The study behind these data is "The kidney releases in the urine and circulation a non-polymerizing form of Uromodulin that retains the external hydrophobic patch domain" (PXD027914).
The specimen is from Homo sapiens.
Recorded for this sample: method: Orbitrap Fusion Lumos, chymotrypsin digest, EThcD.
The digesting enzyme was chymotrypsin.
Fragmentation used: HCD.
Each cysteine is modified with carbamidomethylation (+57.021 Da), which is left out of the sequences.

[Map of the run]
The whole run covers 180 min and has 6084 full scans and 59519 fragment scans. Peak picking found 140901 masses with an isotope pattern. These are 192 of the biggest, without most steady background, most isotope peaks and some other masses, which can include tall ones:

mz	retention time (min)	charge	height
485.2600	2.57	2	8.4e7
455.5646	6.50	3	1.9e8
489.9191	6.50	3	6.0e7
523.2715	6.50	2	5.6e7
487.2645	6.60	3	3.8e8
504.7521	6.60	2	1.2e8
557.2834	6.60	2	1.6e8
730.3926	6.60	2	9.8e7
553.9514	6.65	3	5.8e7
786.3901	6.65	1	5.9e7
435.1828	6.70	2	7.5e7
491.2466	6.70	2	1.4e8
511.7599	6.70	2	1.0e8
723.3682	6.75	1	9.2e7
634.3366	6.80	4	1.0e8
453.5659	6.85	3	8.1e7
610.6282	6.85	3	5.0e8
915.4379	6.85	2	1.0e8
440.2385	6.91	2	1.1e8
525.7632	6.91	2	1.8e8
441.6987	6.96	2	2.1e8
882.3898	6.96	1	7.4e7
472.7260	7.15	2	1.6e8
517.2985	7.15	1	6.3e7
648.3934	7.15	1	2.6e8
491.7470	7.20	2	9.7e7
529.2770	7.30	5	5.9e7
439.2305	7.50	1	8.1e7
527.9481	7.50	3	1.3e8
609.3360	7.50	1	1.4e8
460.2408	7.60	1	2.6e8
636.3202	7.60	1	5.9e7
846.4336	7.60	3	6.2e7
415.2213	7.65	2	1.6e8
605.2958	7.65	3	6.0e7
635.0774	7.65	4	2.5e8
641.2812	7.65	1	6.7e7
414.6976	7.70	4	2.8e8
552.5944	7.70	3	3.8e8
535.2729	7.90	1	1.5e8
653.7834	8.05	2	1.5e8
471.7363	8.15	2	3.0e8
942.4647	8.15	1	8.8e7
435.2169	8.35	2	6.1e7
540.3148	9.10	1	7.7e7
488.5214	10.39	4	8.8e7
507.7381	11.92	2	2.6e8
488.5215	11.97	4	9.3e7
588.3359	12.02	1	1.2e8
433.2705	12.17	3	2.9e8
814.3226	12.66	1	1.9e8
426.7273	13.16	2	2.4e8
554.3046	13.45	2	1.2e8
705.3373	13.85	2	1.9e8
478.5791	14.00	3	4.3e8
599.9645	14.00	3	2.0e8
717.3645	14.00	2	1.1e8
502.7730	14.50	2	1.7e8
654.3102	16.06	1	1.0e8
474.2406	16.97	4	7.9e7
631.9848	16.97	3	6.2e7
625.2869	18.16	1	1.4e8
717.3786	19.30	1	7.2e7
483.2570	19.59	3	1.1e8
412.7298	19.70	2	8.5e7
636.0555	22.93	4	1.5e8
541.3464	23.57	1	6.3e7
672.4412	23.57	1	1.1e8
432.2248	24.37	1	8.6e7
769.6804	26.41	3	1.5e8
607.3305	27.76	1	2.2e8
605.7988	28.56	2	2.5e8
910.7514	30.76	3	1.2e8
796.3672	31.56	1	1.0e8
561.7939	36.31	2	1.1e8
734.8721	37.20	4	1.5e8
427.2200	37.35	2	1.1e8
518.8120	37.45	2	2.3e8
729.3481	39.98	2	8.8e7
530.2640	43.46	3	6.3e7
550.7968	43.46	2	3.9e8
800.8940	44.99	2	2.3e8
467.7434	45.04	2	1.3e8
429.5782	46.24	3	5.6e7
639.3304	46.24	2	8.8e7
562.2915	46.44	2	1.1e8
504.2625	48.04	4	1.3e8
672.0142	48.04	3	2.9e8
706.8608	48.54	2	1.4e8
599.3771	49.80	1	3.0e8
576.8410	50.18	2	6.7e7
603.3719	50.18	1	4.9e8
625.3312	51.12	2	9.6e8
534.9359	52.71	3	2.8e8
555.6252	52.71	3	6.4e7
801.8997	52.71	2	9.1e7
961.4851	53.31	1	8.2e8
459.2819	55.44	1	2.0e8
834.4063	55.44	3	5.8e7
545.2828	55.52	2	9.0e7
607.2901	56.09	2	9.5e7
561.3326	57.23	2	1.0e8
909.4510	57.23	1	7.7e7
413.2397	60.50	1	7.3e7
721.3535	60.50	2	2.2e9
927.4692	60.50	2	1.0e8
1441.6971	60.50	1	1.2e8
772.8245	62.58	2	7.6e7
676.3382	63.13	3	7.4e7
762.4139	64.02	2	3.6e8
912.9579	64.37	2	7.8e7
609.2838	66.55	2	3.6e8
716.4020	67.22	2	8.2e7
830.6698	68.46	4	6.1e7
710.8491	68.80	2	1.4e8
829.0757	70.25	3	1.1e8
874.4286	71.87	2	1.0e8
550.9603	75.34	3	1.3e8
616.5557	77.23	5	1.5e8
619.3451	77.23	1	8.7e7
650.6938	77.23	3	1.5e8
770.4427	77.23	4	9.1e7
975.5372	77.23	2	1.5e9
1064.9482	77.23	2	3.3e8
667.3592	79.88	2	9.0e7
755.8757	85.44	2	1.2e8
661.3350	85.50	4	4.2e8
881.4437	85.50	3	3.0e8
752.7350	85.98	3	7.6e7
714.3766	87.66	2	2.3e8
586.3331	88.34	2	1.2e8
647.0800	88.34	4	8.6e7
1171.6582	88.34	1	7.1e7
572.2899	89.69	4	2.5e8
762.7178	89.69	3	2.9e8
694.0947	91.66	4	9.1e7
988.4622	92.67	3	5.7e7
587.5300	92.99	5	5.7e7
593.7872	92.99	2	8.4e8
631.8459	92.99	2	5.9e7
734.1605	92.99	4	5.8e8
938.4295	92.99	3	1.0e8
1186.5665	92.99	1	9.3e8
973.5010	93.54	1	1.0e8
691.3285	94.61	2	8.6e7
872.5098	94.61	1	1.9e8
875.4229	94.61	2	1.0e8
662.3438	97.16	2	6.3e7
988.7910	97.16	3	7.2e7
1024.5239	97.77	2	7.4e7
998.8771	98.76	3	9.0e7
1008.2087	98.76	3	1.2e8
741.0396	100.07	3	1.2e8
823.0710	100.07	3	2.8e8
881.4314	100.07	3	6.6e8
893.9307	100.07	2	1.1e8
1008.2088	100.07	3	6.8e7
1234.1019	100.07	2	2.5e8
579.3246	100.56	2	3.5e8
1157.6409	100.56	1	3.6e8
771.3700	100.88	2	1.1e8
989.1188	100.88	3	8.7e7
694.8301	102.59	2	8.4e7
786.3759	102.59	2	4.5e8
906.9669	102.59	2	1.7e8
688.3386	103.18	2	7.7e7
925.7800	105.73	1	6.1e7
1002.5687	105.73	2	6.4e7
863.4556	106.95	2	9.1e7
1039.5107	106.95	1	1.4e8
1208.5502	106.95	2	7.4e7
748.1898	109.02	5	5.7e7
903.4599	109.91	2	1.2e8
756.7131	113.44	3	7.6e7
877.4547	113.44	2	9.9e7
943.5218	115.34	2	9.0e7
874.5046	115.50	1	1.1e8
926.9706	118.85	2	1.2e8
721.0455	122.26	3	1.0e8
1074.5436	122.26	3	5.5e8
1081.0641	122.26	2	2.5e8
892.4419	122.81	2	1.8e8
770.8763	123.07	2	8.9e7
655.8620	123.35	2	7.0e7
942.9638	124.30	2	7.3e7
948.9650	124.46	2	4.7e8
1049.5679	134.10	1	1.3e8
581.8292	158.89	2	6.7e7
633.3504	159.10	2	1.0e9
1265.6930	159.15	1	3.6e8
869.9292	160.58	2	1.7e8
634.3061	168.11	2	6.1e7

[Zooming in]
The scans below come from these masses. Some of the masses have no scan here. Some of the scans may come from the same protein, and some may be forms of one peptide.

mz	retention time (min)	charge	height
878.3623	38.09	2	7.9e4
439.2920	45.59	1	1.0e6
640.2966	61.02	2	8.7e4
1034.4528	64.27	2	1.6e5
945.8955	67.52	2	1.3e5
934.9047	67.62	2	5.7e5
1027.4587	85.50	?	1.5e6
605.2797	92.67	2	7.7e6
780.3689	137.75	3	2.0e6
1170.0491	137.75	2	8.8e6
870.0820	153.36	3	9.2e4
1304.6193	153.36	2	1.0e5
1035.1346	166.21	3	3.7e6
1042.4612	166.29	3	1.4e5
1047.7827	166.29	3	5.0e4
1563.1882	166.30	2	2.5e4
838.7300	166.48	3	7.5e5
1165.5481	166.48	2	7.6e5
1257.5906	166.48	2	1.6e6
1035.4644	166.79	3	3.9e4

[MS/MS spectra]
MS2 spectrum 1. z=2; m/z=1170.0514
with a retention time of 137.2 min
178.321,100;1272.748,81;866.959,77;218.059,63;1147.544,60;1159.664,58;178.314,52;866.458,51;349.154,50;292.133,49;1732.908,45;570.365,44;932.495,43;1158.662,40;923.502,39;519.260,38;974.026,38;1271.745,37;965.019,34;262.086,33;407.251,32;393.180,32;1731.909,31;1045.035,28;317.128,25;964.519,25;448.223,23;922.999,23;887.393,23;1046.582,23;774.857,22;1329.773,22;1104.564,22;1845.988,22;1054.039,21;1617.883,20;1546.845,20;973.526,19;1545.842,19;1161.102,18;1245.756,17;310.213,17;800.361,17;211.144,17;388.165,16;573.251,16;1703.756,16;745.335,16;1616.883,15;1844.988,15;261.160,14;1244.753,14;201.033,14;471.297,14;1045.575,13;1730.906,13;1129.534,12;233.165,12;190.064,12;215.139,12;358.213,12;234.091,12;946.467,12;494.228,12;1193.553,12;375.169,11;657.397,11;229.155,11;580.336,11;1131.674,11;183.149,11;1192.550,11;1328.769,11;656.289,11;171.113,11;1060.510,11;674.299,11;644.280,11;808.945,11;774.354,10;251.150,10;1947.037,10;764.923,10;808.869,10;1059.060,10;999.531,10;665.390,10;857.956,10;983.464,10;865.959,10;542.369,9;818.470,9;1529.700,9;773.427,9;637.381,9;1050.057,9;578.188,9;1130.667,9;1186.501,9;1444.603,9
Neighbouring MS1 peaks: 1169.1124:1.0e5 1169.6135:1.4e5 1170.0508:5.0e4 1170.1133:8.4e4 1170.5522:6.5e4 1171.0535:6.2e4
Ion assignments:
1147.54	b10+
349.15	y3+
292.13	y2+
570.37	b5+
519.26	y5+
448.22	y4+
1703.76	b16-H2O+
261.16	b2+
471.30	b4+
1129.53	b10-H2O+
233.17	a2+
358.21	b3+
946.47	b8+
1193.55	y12+ isotope
657.40	b6+
1192.55	y12+
1060.51	b9+
542.37	a5+
1529.70	b14-H2O+
Top hit: LFPLVSCENSPSDTSSVAVGCL
Probability correct: 0.99

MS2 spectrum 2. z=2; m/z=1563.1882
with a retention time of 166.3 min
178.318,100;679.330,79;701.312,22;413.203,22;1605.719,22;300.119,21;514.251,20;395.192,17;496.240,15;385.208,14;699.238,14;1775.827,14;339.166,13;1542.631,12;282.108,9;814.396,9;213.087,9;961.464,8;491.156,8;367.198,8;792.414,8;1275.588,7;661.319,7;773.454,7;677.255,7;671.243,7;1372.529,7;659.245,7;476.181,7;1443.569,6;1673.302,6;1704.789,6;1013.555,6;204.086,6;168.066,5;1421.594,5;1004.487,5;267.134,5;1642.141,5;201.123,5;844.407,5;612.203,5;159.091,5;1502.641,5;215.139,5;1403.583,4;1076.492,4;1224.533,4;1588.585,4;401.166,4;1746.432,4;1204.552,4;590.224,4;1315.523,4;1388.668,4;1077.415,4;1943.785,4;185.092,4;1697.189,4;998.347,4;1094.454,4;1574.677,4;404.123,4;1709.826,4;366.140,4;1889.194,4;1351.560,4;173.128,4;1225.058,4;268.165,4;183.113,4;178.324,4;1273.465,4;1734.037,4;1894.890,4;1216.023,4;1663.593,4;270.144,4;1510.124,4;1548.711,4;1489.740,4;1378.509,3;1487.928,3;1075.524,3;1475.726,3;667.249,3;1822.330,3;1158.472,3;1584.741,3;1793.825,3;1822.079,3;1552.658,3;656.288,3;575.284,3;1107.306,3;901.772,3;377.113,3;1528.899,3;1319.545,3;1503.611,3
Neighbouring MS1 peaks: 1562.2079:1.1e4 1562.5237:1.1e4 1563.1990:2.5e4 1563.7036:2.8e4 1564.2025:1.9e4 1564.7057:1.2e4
Ion assignments:
701.31	y6+
1605.72	y14+
1775.83	y16+
814.40	y7+
961.46	y8+
1275.59	y11+
677.26	b6+
659.25	b6-H2O+
476.18	b4+
1704.79	y15+
1421.59	b14+
267.13	y2+
1502.64	b15-H2O+
1403.58	b14-H2O+
1076.49	y9+
1204.55	y10+
590.22	b5+
1388.67	y12+
1077.42	b10+
1548.71	y13+
Top hit: VSCENSPSDTSSVAVGCLAQDFLPDSITF and a sodium ion in place of a proton (+21.982 Da), position not fixed by the fragments
Probability correct: 0.90

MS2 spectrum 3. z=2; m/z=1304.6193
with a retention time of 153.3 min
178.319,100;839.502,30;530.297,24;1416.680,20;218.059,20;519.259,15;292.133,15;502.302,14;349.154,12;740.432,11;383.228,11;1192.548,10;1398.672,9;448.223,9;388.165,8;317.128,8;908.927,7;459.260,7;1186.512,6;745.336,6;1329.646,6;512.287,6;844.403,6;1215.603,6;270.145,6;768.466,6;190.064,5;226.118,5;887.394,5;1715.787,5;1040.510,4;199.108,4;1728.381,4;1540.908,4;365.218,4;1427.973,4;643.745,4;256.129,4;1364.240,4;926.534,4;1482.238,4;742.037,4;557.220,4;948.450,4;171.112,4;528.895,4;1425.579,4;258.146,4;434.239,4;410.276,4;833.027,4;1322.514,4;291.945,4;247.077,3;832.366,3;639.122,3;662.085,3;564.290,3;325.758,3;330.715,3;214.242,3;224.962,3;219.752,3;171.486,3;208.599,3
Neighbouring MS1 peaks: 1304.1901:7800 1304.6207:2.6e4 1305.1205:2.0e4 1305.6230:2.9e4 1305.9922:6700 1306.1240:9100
Against scan 1, the neutral mass is about 269.14 Da heavier. The peaks in common include that scan's y2+, y3+, y4+, y5+ and y12+. Shifted by that mass: scan 1's b2+ to 530.30 (b5+ here), b4+ to 740.43 (b7+ here), b5+ to 839.50 (b8+ here), b6+ to 926.53 (b9+ here), b8+ to 1215.60 (b11+ here).
Ion assignments:
839.50	b8+
530.30	b5+
1416.68	b13+
519.26	y5+
292.13	y2+
502.30	a5+
349.15	y3+
740.43	b7+
383.23	b4+
1192.55	y12+
1398.67	b13-H2O+
448.22	y4+
388.17	int(AVGC)
317.13	int(VGC)
459.26	int(PTLF)
1329.65	b12+
512.29	b5-H2O+
1215.60	b11+
270.15	b3+
1715.79	b16+
365.22	b4-H2O+
926.53	b9+
258.15	int(SVA)
Top hit: APTLFPLVSCENSPSDTSSVAVGCL
Probability correct: 0.99

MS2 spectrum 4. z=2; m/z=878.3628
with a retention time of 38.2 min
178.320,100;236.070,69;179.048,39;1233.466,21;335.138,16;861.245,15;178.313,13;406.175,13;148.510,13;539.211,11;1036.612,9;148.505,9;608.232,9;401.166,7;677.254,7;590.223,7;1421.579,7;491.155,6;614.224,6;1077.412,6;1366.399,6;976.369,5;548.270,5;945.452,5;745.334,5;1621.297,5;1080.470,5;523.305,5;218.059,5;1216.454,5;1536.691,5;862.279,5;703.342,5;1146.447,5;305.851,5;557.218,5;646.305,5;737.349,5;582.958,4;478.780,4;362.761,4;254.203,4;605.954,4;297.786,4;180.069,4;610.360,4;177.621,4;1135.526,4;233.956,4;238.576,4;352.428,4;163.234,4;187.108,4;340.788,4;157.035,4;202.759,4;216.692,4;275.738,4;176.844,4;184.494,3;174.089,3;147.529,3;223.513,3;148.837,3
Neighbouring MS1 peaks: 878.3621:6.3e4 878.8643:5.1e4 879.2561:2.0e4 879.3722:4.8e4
Against scan 2, this peptide measures about 1369.65 Da lighter. Recurring here: scan 2's b5+, b6+, b10+ and b14+. Shifted by that mass: that scan's y14+ to 236.07 (y2+ here), y15+ to 335.14 (y3+ here), y16+ to 406.18 (y4+ here).
Ion assignments:
236.07	y2+
179.05	y1+
1233.47	b12-H2O+
335.14	y3+
406.18	y4+
401.17	int(PSDT)
677.25	b6+
590.22	b5+
1421.58	b14+
491.16	int(SCEN)
1077.41	b10+
976.37	b9+
218.06	y2-H2O+
1146.45	b11-H2O+
187.11	b2+
Top hit: VSCENSPSDTSSVAVGC
Probability correct: 0.99

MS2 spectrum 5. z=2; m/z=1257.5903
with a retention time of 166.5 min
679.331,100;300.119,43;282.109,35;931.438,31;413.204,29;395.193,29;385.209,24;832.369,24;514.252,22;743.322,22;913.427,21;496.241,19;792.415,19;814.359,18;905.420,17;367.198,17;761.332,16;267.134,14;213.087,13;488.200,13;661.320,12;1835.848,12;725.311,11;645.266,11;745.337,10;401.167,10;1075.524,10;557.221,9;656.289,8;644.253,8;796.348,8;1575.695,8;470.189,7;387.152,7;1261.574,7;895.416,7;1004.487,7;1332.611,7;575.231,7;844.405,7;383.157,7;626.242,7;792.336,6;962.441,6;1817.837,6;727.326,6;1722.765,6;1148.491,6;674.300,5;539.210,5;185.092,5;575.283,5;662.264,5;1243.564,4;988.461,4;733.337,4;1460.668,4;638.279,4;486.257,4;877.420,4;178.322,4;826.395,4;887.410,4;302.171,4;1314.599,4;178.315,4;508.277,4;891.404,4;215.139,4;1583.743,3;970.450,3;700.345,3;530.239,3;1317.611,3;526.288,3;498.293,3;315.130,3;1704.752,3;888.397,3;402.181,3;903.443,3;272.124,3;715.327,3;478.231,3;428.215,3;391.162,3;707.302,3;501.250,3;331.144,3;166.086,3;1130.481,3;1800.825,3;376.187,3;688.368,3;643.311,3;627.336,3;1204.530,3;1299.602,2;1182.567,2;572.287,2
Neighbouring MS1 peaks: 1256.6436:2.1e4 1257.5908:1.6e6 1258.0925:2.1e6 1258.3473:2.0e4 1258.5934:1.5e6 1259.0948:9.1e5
Ion assignments:
679.33	y6+
300.12	int(PSD)
282.11	int(PSD-H2O)
931.44	b10+
413.20	int(LPDS)
832.37	b9+
514.25	int(PDSIT)
743.32	b8-H2O+
913.43	b10-H2O+
792.42	y7+
814.36	b9-H2O+
761.33	b8+
267.13	y2+
213.09	int(PD)
488.20	b5+
661.32	y6-H2O+
1835.85	b18+
401.17	int(PSDT)
557.22	b6-H2O+
644.25	b7-H2O+
1575.70	b16+
470.19	b5-H2O+
387.15	b4+
1261.57	b13+
1332.61	b14+
575.23	b6+
1817.84	b18-H2O+
1722.77	b17+
1148.49	b12+
185.09	b2+
662.26	b7+
1243.56	b13-H2O+
988.46	b11+
733.34	a8+
1460.67	b15+
302.17	int(SIT)
1314.60	b14-H2O+
215.14	int(IT)
1583.74	y14+
970.45	b11-H2O+
315.13	int(AQD)
1704.75	b17-H2O+
402.18	int(GCLA)
903.44	a10+
272.12	b3+
428.22	int(LAQD)
391.16	int(QDF)
331.14	int(GCL)
166.09	y1+
1130.48	b12-H2O+
376.19	int(DFL)
1182.57	y10+
Top hit: SPSDTSSVAVGCLAQDFLPDSITF
Probability correct: 0.99

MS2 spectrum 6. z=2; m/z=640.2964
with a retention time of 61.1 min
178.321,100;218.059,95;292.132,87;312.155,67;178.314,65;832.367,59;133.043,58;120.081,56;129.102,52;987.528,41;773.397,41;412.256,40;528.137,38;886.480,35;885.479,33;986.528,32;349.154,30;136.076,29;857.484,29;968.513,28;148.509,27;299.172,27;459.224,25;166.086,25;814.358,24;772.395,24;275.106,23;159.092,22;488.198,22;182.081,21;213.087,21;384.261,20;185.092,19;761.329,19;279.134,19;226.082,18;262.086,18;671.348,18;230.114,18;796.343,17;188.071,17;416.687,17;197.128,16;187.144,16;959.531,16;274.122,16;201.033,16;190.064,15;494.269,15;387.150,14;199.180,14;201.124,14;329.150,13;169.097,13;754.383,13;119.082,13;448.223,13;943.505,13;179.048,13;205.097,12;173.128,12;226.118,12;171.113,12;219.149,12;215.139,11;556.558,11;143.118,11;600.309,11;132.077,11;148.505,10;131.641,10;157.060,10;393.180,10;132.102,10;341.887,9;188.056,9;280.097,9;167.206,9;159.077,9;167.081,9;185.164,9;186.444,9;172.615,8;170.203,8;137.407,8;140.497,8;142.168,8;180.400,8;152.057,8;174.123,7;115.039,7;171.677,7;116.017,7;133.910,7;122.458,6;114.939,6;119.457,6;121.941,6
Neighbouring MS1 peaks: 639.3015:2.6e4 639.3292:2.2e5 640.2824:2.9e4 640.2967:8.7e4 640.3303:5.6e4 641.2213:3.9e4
Relative to scan 1, the neutral mass is about 1059.51 Da lighter. The peaks in common include that scan's y2+, y3+ and y4+.
Ion assignments:
292.13	y2+
832.37	b9+
133.04	imm C(cam)
349.15	y3+
814.36	b9-H2O+
488.20	b5+
185.09	b2+
761.33	b8+
274.12	y2-H2O+
387.15	b4+
448.22	y4+
132.10	y1+
167.08	b2-H2O+
Top hit: SPSDTSSVAVGCL
Probability correct: 0.90

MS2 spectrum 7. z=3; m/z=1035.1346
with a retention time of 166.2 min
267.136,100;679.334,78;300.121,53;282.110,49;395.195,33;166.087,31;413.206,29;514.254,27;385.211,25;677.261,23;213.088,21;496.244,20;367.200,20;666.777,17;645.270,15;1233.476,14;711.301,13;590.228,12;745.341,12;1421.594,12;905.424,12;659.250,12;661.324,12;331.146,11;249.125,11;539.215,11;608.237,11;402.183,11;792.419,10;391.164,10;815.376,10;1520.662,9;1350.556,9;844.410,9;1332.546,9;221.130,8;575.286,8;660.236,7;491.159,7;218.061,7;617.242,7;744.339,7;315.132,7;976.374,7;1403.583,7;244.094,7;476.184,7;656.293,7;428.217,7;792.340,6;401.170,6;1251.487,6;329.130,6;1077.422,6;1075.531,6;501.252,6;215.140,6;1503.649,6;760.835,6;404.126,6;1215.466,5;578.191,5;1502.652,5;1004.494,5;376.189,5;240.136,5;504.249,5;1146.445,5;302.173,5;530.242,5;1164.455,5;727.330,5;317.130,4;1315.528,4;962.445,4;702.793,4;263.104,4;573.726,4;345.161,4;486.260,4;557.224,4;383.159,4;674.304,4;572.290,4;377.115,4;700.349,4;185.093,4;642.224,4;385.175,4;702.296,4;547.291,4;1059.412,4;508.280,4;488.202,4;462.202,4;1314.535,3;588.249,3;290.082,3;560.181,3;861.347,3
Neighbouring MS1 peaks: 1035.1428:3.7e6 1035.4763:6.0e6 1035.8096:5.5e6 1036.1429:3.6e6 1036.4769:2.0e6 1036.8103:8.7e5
Against scan 2, this peptide measures about 21.98 Da lighter. Recurring here: scan 2's b4+, b5+, b6+, b10+, b14+ and y2+. Moved by the same mass: scan 2's y6+ to 679.33, y7+ to 792.42.
Ion assignments:
267.14	y2+
679.33	y6+
300.12	int(PSD)
282.11	int(PSD-H2O)
166.09	y1+
413.21	int(LPDS)
514.25	int(PDSIT)
677.26	b6+
1233.48	b12-H2O+
590.23	b5+
1421.59	b14+
659.25	b6-H2O+
661.32	y6-H2O+
331.15	int(GCL)
249.13	y2-H2O+
402.18	int(GCLA)
792.42	y7+
391.16	int(QDF)
1520.66	b15+
1350.56	b13+
1332.55	b13-H2O+
660.24	b6-NH3+
491.16	int(SCEN)
315.13	int(AQD)
976.37	b9+
1403.58	b14-H2O+
476.18	b4+
428.22	int(LAQD)
401.17	int(PSDT)
1251.49	b12+
329.13	b3-H2O+
1077.42	b10+
1503.65	b15-NH3+
404.13	int(CEN)
1502.65	b15-H2O+
376.19	int(DFL)
504.25	int(QDFL)
1146.45	b11-H2O+
302.17	int(SIT)
1164.46	b11+
317.13	int(VGC)
345.16	int(CLA)
377.12	int(SCE)
1059.41	b10-H2O+
488.20	int(PSDTS)
462.20	int(AQDF)
861.35	b8+
Top hit: VSCENSPSDTSSVAVGCLAQDFLPDSITF
Probability correct: 0.99

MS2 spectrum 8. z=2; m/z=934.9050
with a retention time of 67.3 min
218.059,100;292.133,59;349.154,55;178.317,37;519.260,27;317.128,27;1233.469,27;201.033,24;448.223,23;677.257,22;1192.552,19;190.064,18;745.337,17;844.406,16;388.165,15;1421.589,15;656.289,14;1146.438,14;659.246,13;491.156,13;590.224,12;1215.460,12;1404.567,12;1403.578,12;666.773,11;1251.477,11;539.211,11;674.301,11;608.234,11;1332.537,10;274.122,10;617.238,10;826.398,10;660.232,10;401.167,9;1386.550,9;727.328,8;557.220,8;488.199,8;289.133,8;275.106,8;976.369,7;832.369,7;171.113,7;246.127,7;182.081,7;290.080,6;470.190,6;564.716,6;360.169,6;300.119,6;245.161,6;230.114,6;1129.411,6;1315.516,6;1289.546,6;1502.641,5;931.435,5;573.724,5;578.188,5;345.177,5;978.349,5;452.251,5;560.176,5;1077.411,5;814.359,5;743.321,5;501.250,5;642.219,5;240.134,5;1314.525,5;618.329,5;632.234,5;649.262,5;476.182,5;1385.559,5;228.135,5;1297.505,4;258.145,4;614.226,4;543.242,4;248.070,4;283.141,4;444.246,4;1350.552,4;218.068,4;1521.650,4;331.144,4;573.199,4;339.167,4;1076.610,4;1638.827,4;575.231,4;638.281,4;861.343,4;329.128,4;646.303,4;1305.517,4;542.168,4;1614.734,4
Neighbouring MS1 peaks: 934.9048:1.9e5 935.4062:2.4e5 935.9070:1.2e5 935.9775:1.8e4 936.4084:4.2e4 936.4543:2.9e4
Relative to scan 4, this peptide measures about 113.08 Da heavier. Shared peaks include that scan's b5+, b6+, b9+, b10+ and b14+. Moved by the same mass: that scan's y1+ to 292.13 (y2+ here), y2+ to 349.15 (y3+ here), y3+ to 448.22 (y4+ here), y4+ to 519.26 (y5+ here).
Ion assignments:
292.13	y2+
349.15	y3+
519.26	y5+
317.13	int(VGC)
1233.47	b12-H2O+
448.22	y4+
677.26	b6+
1192.55	y12+
388.17	int(AVGC)
1421.59	b14+
1146.44	b11-H2O+
659.25	b6-H2O+
491.16	int(SCEN)
590.22	b5+
1404.57	b14-NH3+
1403.58	b14-H2O+
1251.48	b12+
1332.54	b13-H2O+
274.12	y2-H2O+
660.23	b6-NH3+
401.17	int(PSDT)
488.20	int(PSDTS)
976.37	b9+
300.12	int(PSD)
1502.64	b15-H2O+
345.18	int(SSVA)
1077.41	b10+
240.13	int(SVA-H2O)
618.33	y6+
649.26	a6+
476.18	b4+
228.14	int(AVG)
258.15	int(SVA)
1350.55	b13+
331.14	y3-H2O+
573.20	b5-NH3+
575.23	int(PSDTSS)
861.34	b8+
329.13	b3-H2O+
Top hit: VSCENSPSDTSSVAVGCL
Probability correct: 0.99

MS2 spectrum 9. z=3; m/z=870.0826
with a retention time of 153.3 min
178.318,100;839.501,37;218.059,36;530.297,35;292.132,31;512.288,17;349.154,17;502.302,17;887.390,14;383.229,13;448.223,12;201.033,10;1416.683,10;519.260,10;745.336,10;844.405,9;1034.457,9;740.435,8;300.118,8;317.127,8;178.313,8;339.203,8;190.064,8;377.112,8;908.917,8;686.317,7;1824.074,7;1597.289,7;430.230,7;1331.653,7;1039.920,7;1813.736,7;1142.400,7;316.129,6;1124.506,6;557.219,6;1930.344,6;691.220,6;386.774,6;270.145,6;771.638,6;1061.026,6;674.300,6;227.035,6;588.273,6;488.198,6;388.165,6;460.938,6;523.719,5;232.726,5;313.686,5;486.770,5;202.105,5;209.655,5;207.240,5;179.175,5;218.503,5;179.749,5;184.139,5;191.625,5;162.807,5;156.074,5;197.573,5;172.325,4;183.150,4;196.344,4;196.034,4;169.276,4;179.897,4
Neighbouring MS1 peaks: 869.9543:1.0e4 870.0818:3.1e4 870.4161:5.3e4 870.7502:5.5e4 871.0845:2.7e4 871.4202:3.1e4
The same neutral mass as scan 3, in a different charge state and at about the same time. Shared peaks include that scan's b5+, b7+, b8+, b13+, y2+, y3+, y4+ and y5+.
Ion assignments:
839.50	b8+
530.30	b5+
292.13	y2+
512.29	b5-H2O+
349.15	y3+
502.30	a5+
383.23	b4+
448.22	y4+
1416.68	b13+
519.26	y5+
740.44	b7+
300.12	int(PSD)
317.13	int(VGC)
377.11	int(SCE)
686.32	int(PLVSCE)
270.15	b3+
488.20	int(PSDTS)
388.17	int(AVGC)
Top hit: APTLFPLVSCENSPSDTSSVAVGCL
Probability correct: 0.90

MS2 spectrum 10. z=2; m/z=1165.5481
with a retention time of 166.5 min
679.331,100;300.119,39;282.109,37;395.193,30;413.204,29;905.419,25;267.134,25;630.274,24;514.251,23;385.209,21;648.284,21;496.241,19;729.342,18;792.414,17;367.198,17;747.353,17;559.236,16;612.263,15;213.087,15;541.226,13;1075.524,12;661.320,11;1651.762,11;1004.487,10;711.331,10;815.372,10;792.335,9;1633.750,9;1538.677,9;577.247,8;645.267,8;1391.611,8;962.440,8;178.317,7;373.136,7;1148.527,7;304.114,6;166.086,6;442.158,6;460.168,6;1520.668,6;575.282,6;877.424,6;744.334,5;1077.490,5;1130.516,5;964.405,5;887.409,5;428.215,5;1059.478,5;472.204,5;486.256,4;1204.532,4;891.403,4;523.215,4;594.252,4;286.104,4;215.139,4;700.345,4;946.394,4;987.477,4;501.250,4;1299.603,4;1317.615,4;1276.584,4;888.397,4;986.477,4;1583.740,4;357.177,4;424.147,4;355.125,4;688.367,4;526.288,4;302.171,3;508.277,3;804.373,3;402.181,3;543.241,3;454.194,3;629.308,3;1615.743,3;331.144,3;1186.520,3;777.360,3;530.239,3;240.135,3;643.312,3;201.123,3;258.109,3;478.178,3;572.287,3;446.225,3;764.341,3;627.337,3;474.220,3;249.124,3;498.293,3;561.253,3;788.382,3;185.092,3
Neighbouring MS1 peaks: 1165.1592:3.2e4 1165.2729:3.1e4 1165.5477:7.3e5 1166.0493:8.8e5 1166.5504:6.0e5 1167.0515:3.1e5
Relative to scan 5, this peptide measures about 184.08 Da lighter. The two peak together, so the shorter may have broken off the longer in the ion source. The peaks in common include scan 5's y1+, y2+, y6+, y7+ and y14+. Shifted by that mass: that scan's b5+ to 304.11 (b3+ here), b7+ to 478.18 (b5+ here), b8+ to 577.25 (b6+ here), b9+ to 648.28 (b7+ here), b10+ to 747.35 (b8+ here).
Ion assignments:
679.33	y6+
300.12	int(PDS)
282.11	int(PDS-H2O)
413.20	int(LPDS)
267.13	y2+
630.27	b7-H2O+
514.25	int(PDSIT)
648.28	b7+
729.34	b8-H2O+
792.41	y7+
747.35	b8+
559.24	b6-H2O+
213.09	int(PD)
661.32	y6-H2O+
1651.76	b16+
1633.75	b16-H2O+
1538.68	b15+
577.25	b6+
1391.61	b14+
373.14	b4-H2O+
1148.53	b12+
304.11	b3+
166.09	y1+
460.17	b5-H2O+
1520.67	b15-H2O+
1077.49	b11+
1130.52	b12-H2O+
964.41	b10+
428.22	int(LAQD)
1059.48	b11-H2O+
286.10	b3-H2O+
215.14	int(IT)
946.39	b10-H2O+
1276.58	b13+
1583.74	y14+
302.17	int(SIT)
804.37	b9+
402.18	int(GCLA)
331.14	int(GCL)
201.12	int(SI)
478.18	b5+
249.12	y2-H2O+
185.09	int(PD-CO)
Top hit: SDTSSVAVGCLAQDFLPDSITF
Probability correct: 0.99

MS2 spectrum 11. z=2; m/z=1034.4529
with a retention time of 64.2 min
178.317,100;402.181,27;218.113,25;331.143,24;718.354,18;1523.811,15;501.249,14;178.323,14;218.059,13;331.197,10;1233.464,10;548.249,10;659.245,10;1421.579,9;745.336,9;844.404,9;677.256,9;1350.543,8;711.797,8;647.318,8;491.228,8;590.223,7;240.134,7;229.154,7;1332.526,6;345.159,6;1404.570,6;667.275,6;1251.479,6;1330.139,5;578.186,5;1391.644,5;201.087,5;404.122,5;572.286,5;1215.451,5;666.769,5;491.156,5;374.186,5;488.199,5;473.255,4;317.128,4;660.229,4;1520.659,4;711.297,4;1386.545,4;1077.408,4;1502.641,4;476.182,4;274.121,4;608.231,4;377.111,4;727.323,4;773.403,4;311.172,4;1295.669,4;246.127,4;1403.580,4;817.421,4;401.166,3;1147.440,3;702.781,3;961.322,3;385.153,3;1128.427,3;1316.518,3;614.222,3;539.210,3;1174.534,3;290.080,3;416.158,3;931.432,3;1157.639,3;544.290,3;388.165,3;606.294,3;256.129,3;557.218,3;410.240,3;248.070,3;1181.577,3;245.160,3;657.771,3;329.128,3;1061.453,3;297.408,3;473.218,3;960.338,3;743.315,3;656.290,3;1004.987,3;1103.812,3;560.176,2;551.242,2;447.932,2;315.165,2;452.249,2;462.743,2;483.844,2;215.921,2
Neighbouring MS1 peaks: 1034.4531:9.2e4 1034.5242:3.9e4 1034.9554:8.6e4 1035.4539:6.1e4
Relative to scan 8, this peptide measures about 199.10 Da heavier. Shared peaks include that scan's b4+, b5+, b6+, b10+, b12+, b13+ and b14+. Moved by the same mass: scan 8's y2+ to 491.23 (y4+ here), y3+ to 548.25 (y5+ here), y4+ to 647.32 (y6+ here), y5+ to 718.35 (y7+ here), y6+ to 817.42 (y8+ here).
Ion assignments:
402.18	int(GCLA)
218.11	y2+
331.14	int(GCL)
718.35	y7+
331.20	y3+
1233.46	b12-H2O+
548.25	y5+
659.25	b6-H2O+
1421.58	b14+
677.26	b6+
1350.54	b13+
647.32	y6+
491.23	y4+
590.22	b5+
1332.53	b13-H2O+
345.16	int(CLA)
1251.48	b12+
1391.64	y14+
201.09	y2-NH3+
404.12	int(CEN)
491.16	int(SCEN)
488.20	int(PSDTS)
317.13	int(VGC)
660.23	b6-NH3+
1520.66	b15+
1077.41	b10+
1502.64	b15-H2O+
476.18	b4+
377.11	int(SCE)
1403.58	b14-H2O+
817.42	y8+
401.17	int(PSDT)
388.17	int(AVGC)
329.13	b3-H2O+
473.22	y4-H2O+
Top hit: VSCENSPSDTSSVAVGCLAQ
Probability correct: 0.99

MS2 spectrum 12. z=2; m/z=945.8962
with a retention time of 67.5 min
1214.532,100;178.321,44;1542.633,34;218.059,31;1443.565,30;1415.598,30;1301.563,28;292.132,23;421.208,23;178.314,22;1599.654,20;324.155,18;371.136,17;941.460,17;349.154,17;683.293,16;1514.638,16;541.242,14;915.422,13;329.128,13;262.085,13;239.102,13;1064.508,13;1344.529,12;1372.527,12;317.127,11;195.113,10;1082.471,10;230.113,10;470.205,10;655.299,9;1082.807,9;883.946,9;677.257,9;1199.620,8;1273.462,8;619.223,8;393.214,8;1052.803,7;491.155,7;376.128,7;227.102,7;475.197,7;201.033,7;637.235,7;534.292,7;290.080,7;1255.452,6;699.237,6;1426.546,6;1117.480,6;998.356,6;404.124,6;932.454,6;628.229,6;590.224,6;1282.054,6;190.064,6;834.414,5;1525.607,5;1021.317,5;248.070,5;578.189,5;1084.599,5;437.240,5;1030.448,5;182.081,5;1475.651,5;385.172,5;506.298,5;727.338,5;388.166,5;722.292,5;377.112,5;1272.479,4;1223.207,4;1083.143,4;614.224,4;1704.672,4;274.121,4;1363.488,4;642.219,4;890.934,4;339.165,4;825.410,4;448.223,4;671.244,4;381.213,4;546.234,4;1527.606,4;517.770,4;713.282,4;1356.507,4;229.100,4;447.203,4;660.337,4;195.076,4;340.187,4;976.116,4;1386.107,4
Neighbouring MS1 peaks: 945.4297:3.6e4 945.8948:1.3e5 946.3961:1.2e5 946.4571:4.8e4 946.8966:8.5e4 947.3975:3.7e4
Relative to scan 8, the neutral mass is about 21.98 Da heavier. Shared peaks include scan 8's b5+, b6+, y2+, y3+ and y4+. Moved by the same mass: scan 8's b9+ to 998.36, b12+ to 1273.46, b13+ to 1372.53, b14+ to 1443.57, y12+ to 1214.53.
Ion assignments:
1214.53	y12+
1542.63	b15+
1443.57	b14+
1415.60	y14+
1301.56	y13+
292.13	y2+
1599.65	b16+
349.15	y3+
1514.64	a15+
329.13	b3-H2O+
1344.53	a13+
1372.53	b13+
317.13	int(VGC)
677.26	b6+
1273.46	b12+
491.16	int(SCEN)
1255.45	b12-H2O+
1426.55	b14-NH3+
1117.48	y11+
998.36	b9+
404.12	int(CEN)
590.22	b5+
1525.61	b15-NH3+
1030.45	y10+
388.17	int(AVGC)
377.11	int(SCE)
1704.67	y16+
274.12	y2-H2O+
448.22	y4+
Top hit: VSCENSPSDTSSVAVGCL and a sodium ion in place of a proton (+21.982 Da), position not fixed by the fragments
Probability correct: 0.90

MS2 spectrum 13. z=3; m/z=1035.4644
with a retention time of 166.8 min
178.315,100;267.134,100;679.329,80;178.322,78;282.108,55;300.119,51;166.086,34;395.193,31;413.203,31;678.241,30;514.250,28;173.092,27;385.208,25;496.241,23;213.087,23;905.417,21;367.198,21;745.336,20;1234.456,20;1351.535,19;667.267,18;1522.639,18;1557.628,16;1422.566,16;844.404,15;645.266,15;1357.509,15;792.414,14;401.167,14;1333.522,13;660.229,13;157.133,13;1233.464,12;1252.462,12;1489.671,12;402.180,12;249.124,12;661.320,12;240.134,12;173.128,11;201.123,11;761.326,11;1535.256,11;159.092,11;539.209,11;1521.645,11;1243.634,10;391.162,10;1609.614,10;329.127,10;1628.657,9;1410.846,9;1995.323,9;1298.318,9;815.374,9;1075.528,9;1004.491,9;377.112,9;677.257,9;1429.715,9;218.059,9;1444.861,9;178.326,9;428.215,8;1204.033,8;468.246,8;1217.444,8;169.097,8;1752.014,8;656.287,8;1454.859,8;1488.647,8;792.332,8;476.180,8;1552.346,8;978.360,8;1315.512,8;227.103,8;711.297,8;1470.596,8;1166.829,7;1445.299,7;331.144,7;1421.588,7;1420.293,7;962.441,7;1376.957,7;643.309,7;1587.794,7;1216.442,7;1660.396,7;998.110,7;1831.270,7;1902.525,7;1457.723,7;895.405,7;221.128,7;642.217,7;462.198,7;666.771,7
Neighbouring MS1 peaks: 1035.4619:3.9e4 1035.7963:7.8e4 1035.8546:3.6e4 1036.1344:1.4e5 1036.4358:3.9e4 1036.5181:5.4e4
Compared with scan 7, this peptide measures about 0.99 Da heavier. Shared peaks include that scan's b4+, y1+, y2+, y6+ and y7+. Shifted by that mass: that scan's b6+ to 678.24, b12+ to 1252.46, b13+ to 1351.54, b14+ to 1422.57, b15+ to 1521.65.
Ion assignments:
267.13	y2+
679.33	y6+
282.11	int(N(+0.98)SP-H2O)
300.12	int(N(+0.98)SP)
166.09	y1+
413.20	int(LPDS)
678.24	b6+
514.25	int(PDSIT)
1234.46	b12-H2O+
1351.54	b13+
1522.64	b15+ isotope
1422.57	b14+
792.41	y7+
401.17	int(PSDT)
1333.52	b13-H2O+
660.23	b6-H2O+
1252.46	b12+
402.18	int(GCLA)
249.12	y2-H2O+
661.32	y6-H2O+
1521.65	b15+
391.16	int(QDF)
329.13	b3-H2O+
377.11	int(SCE)
428.22	int(LAQD)
169.10	b2-H2O+
476.18	b4+
331.14	int(GCL)
462.20	int(AQDF)
Top hit: VSCEN(+0.98)SPSDTSSVAVGCLAQDFLPDSITF
Probability correct: 0.85
Not ruled out: something unlisted (0.15)

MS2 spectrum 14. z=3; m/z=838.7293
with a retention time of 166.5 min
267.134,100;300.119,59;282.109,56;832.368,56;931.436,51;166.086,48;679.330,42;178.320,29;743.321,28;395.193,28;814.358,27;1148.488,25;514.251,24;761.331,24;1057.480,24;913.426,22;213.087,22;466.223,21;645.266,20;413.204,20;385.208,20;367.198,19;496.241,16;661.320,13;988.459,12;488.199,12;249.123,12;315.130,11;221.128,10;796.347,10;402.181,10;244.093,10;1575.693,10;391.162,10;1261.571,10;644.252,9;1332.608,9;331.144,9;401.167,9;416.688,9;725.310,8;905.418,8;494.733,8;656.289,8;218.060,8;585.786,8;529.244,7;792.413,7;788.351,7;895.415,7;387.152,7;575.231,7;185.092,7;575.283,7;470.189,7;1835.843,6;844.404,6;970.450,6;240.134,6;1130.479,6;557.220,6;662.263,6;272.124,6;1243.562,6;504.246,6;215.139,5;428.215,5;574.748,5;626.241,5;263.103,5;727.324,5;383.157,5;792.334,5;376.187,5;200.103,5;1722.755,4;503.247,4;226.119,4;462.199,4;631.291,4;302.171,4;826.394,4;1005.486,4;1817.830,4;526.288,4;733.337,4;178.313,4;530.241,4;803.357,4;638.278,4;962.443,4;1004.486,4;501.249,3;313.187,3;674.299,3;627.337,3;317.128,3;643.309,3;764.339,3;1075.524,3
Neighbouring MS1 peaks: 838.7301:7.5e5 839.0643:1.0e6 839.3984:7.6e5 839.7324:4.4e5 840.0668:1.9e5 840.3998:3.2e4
Same neutral mass as scan 5, in a different charge state and at about the same time. The peaks in common include that scan's b14+, b16+, b17+, b18+, y1+, y2+, y6+ and y7+.
Ion assignments:
267.13	y2+
300.12	int(PSD)
282.11	int(PSD-H2O)
832.37	b9+
931.44	b10+
166.09	y1+
679.33	y6+
743.32	b8-H2O+
814.36	b9-H2O+
1148.49	b12+
514.25	int(PDSIT)
761.33	b8+
913.43	b10-H2O+
213.09	int(PD)
413.20	int(LPDS)
661.32	y6-H2O+
988.46	b11+
488.20	b5+
249.12	y2-H2O+
315.13	int(AQD)
402.18	int(GCLA)
244.09	int(QD)
1575.69	b16+
391.16	int(QDF)
1261.57	b13+
644.25	b7-H2O+
1332.61	b14+
331.14	int(GCL)
401.17	int(PSDT)
218.06	int(GC)
792.41	y7+
387.15	b4+
575.23	b6+
185.09	b2+
470.19	b5-H2O+
1835.84	b18+
970.45	b11-H2O+
1130.48	b12-H2O+
557.22	b6-H2O+
662.26	b7+
272.12	b3+
1243.56	b13-H2O+
504.25	int(QDFL)
215.14	int(IT)
428.22	int(LAQD)
263.10	int(DF)
376.19	int(DFL)
200.10	int(AQ)
1722.76	b17+
462.20	int(AQDF)
302.17	int(SIT)
1817.83	b18-H2O+
733.34	a8+
313.19	int(LAQ)
317.13	int(VGC)
Top hit: SPSDTSSVAVGCLAQDFLPDSITF
Probability correct: 0.99

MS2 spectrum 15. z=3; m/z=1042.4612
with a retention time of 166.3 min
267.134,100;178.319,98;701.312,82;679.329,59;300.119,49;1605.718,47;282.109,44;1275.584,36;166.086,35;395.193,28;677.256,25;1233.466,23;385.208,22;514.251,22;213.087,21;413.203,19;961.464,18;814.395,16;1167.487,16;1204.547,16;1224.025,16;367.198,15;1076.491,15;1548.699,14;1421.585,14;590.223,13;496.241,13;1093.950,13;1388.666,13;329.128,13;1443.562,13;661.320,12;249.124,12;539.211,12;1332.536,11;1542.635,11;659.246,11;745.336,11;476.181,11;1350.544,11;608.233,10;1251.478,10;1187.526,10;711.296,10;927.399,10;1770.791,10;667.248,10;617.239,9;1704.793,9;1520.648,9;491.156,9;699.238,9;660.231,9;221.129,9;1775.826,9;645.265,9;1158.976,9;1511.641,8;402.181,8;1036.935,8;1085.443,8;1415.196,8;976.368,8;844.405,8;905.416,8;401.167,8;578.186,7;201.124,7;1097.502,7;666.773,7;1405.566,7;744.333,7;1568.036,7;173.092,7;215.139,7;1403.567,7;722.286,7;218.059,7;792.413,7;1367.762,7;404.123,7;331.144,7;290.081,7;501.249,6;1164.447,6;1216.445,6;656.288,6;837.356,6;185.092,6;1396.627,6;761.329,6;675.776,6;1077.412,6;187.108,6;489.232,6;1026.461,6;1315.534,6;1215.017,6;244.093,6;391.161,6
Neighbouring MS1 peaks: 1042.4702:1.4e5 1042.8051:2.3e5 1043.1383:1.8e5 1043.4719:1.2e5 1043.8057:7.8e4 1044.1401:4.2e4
Ion assignments: -
Top hit: no reliable match

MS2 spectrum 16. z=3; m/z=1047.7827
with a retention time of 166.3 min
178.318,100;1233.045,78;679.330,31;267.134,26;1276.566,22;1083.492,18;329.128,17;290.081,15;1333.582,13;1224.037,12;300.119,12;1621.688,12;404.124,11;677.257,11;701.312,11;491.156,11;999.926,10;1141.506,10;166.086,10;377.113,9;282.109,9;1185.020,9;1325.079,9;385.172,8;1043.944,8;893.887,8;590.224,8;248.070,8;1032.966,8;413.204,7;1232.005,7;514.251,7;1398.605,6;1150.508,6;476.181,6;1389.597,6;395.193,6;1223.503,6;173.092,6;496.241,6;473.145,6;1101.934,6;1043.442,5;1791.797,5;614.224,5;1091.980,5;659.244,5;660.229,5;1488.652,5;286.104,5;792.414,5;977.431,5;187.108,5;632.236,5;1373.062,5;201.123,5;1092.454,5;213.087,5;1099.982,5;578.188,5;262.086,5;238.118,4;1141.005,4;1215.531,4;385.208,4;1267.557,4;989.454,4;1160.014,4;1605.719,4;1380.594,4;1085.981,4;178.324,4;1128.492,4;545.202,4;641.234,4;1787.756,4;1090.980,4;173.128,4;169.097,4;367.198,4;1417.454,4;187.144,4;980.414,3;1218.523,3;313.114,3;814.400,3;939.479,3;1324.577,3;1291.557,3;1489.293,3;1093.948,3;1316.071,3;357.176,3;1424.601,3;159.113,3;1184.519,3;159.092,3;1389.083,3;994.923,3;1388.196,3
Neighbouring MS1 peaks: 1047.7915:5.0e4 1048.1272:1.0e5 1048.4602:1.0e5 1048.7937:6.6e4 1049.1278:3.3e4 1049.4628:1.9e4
Ion assignments:
679.33	y6+
267.13	y2+
329.13	b3-H2O+
1621.69	y14+
677.26	b6+
166.09	y1+
590.22	b5+
476.18	b4+
1791.80	y16+
659.24	b6-H2O+
660.23	b6-NH3+
792.41	y7+
187.11	b2+
1092.45	y9+
169.10	b2-H2O+
939.48	y8+
1291.56	y11+
159.11	a2+
Top hit: VSCENSPSDTSSVAVGCLAQDFLPDSITF plus a calcium ion in place of two protons (+37.947 Da), site not determined
Probability correct: 0.40
Not ruled out: something unlisted (0.60)

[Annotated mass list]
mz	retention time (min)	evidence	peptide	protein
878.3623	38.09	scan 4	VSCENSPSDTSSVAVGC	IGHM
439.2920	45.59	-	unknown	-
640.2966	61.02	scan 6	SPSDTSSVAVGCL	IGHM
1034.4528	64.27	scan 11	VSCENSPSDTSSVAVGCLAQ	IGHM
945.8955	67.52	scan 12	VSCENSPSDTSSVAVGCL, carrying a sodium ion in place of a proton (+21.982 Da) at an undetermined site	IGHM
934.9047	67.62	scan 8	VSCENSPSDTSSVAVGCL	IGHM
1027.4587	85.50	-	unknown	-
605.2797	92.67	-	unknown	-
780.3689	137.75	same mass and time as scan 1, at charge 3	LFPLVSCENSPSDTSSVAVGCL	IGHM
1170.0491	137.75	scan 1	LFPLVSCENSPSDTSSVAVGCL	IGHM
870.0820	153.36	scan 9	APTLFPLVSCENSPSDTSSVAVGCL	IGHM
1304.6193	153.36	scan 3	APTLFPLVSCENSPSDTSSVAVGCL	IGHM
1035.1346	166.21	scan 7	VSCENSPSDTSSVAVGCLAQDFLPDSITF	IGHM
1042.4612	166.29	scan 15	unknown	-
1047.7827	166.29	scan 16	VSCENSPSDTSSVAVGCLAQDFLPDSITF with a calcium ion in place of two protons (+37.947 Da); the site is not settled (only a guess)	IGHM, if the peptide is right
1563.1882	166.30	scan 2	VSCENSPSDTSSVAVGCLAQDFLPDSITF with a sodium ion in place of a proton (+21.982 Da) (unlocalised)	IGHM
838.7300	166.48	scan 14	SPSDTSSVAVGCLAQDFLPDSITF	IGHM
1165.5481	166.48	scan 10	SDTSSVAVGCLAQDFLPDSITF	IGHM
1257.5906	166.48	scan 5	SPSDTSSVAVGCLAQDFLPDSITF	IGHM
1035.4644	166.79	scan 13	VSCEN(+0.98)SPSDTSSVAVGCLAQDFLPDSITF	IGHM

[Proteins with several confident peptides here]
- Scans 1, 2, 3, 4, 5, 6, 7, 8, 9, 10, 11, 12, 13 and 14: 9 peptides of Immunoglobulin heavy constant mu (IGHM, P01871). These scans cover residues 5-40 of its 474 residues. Scan 16 may belong here too.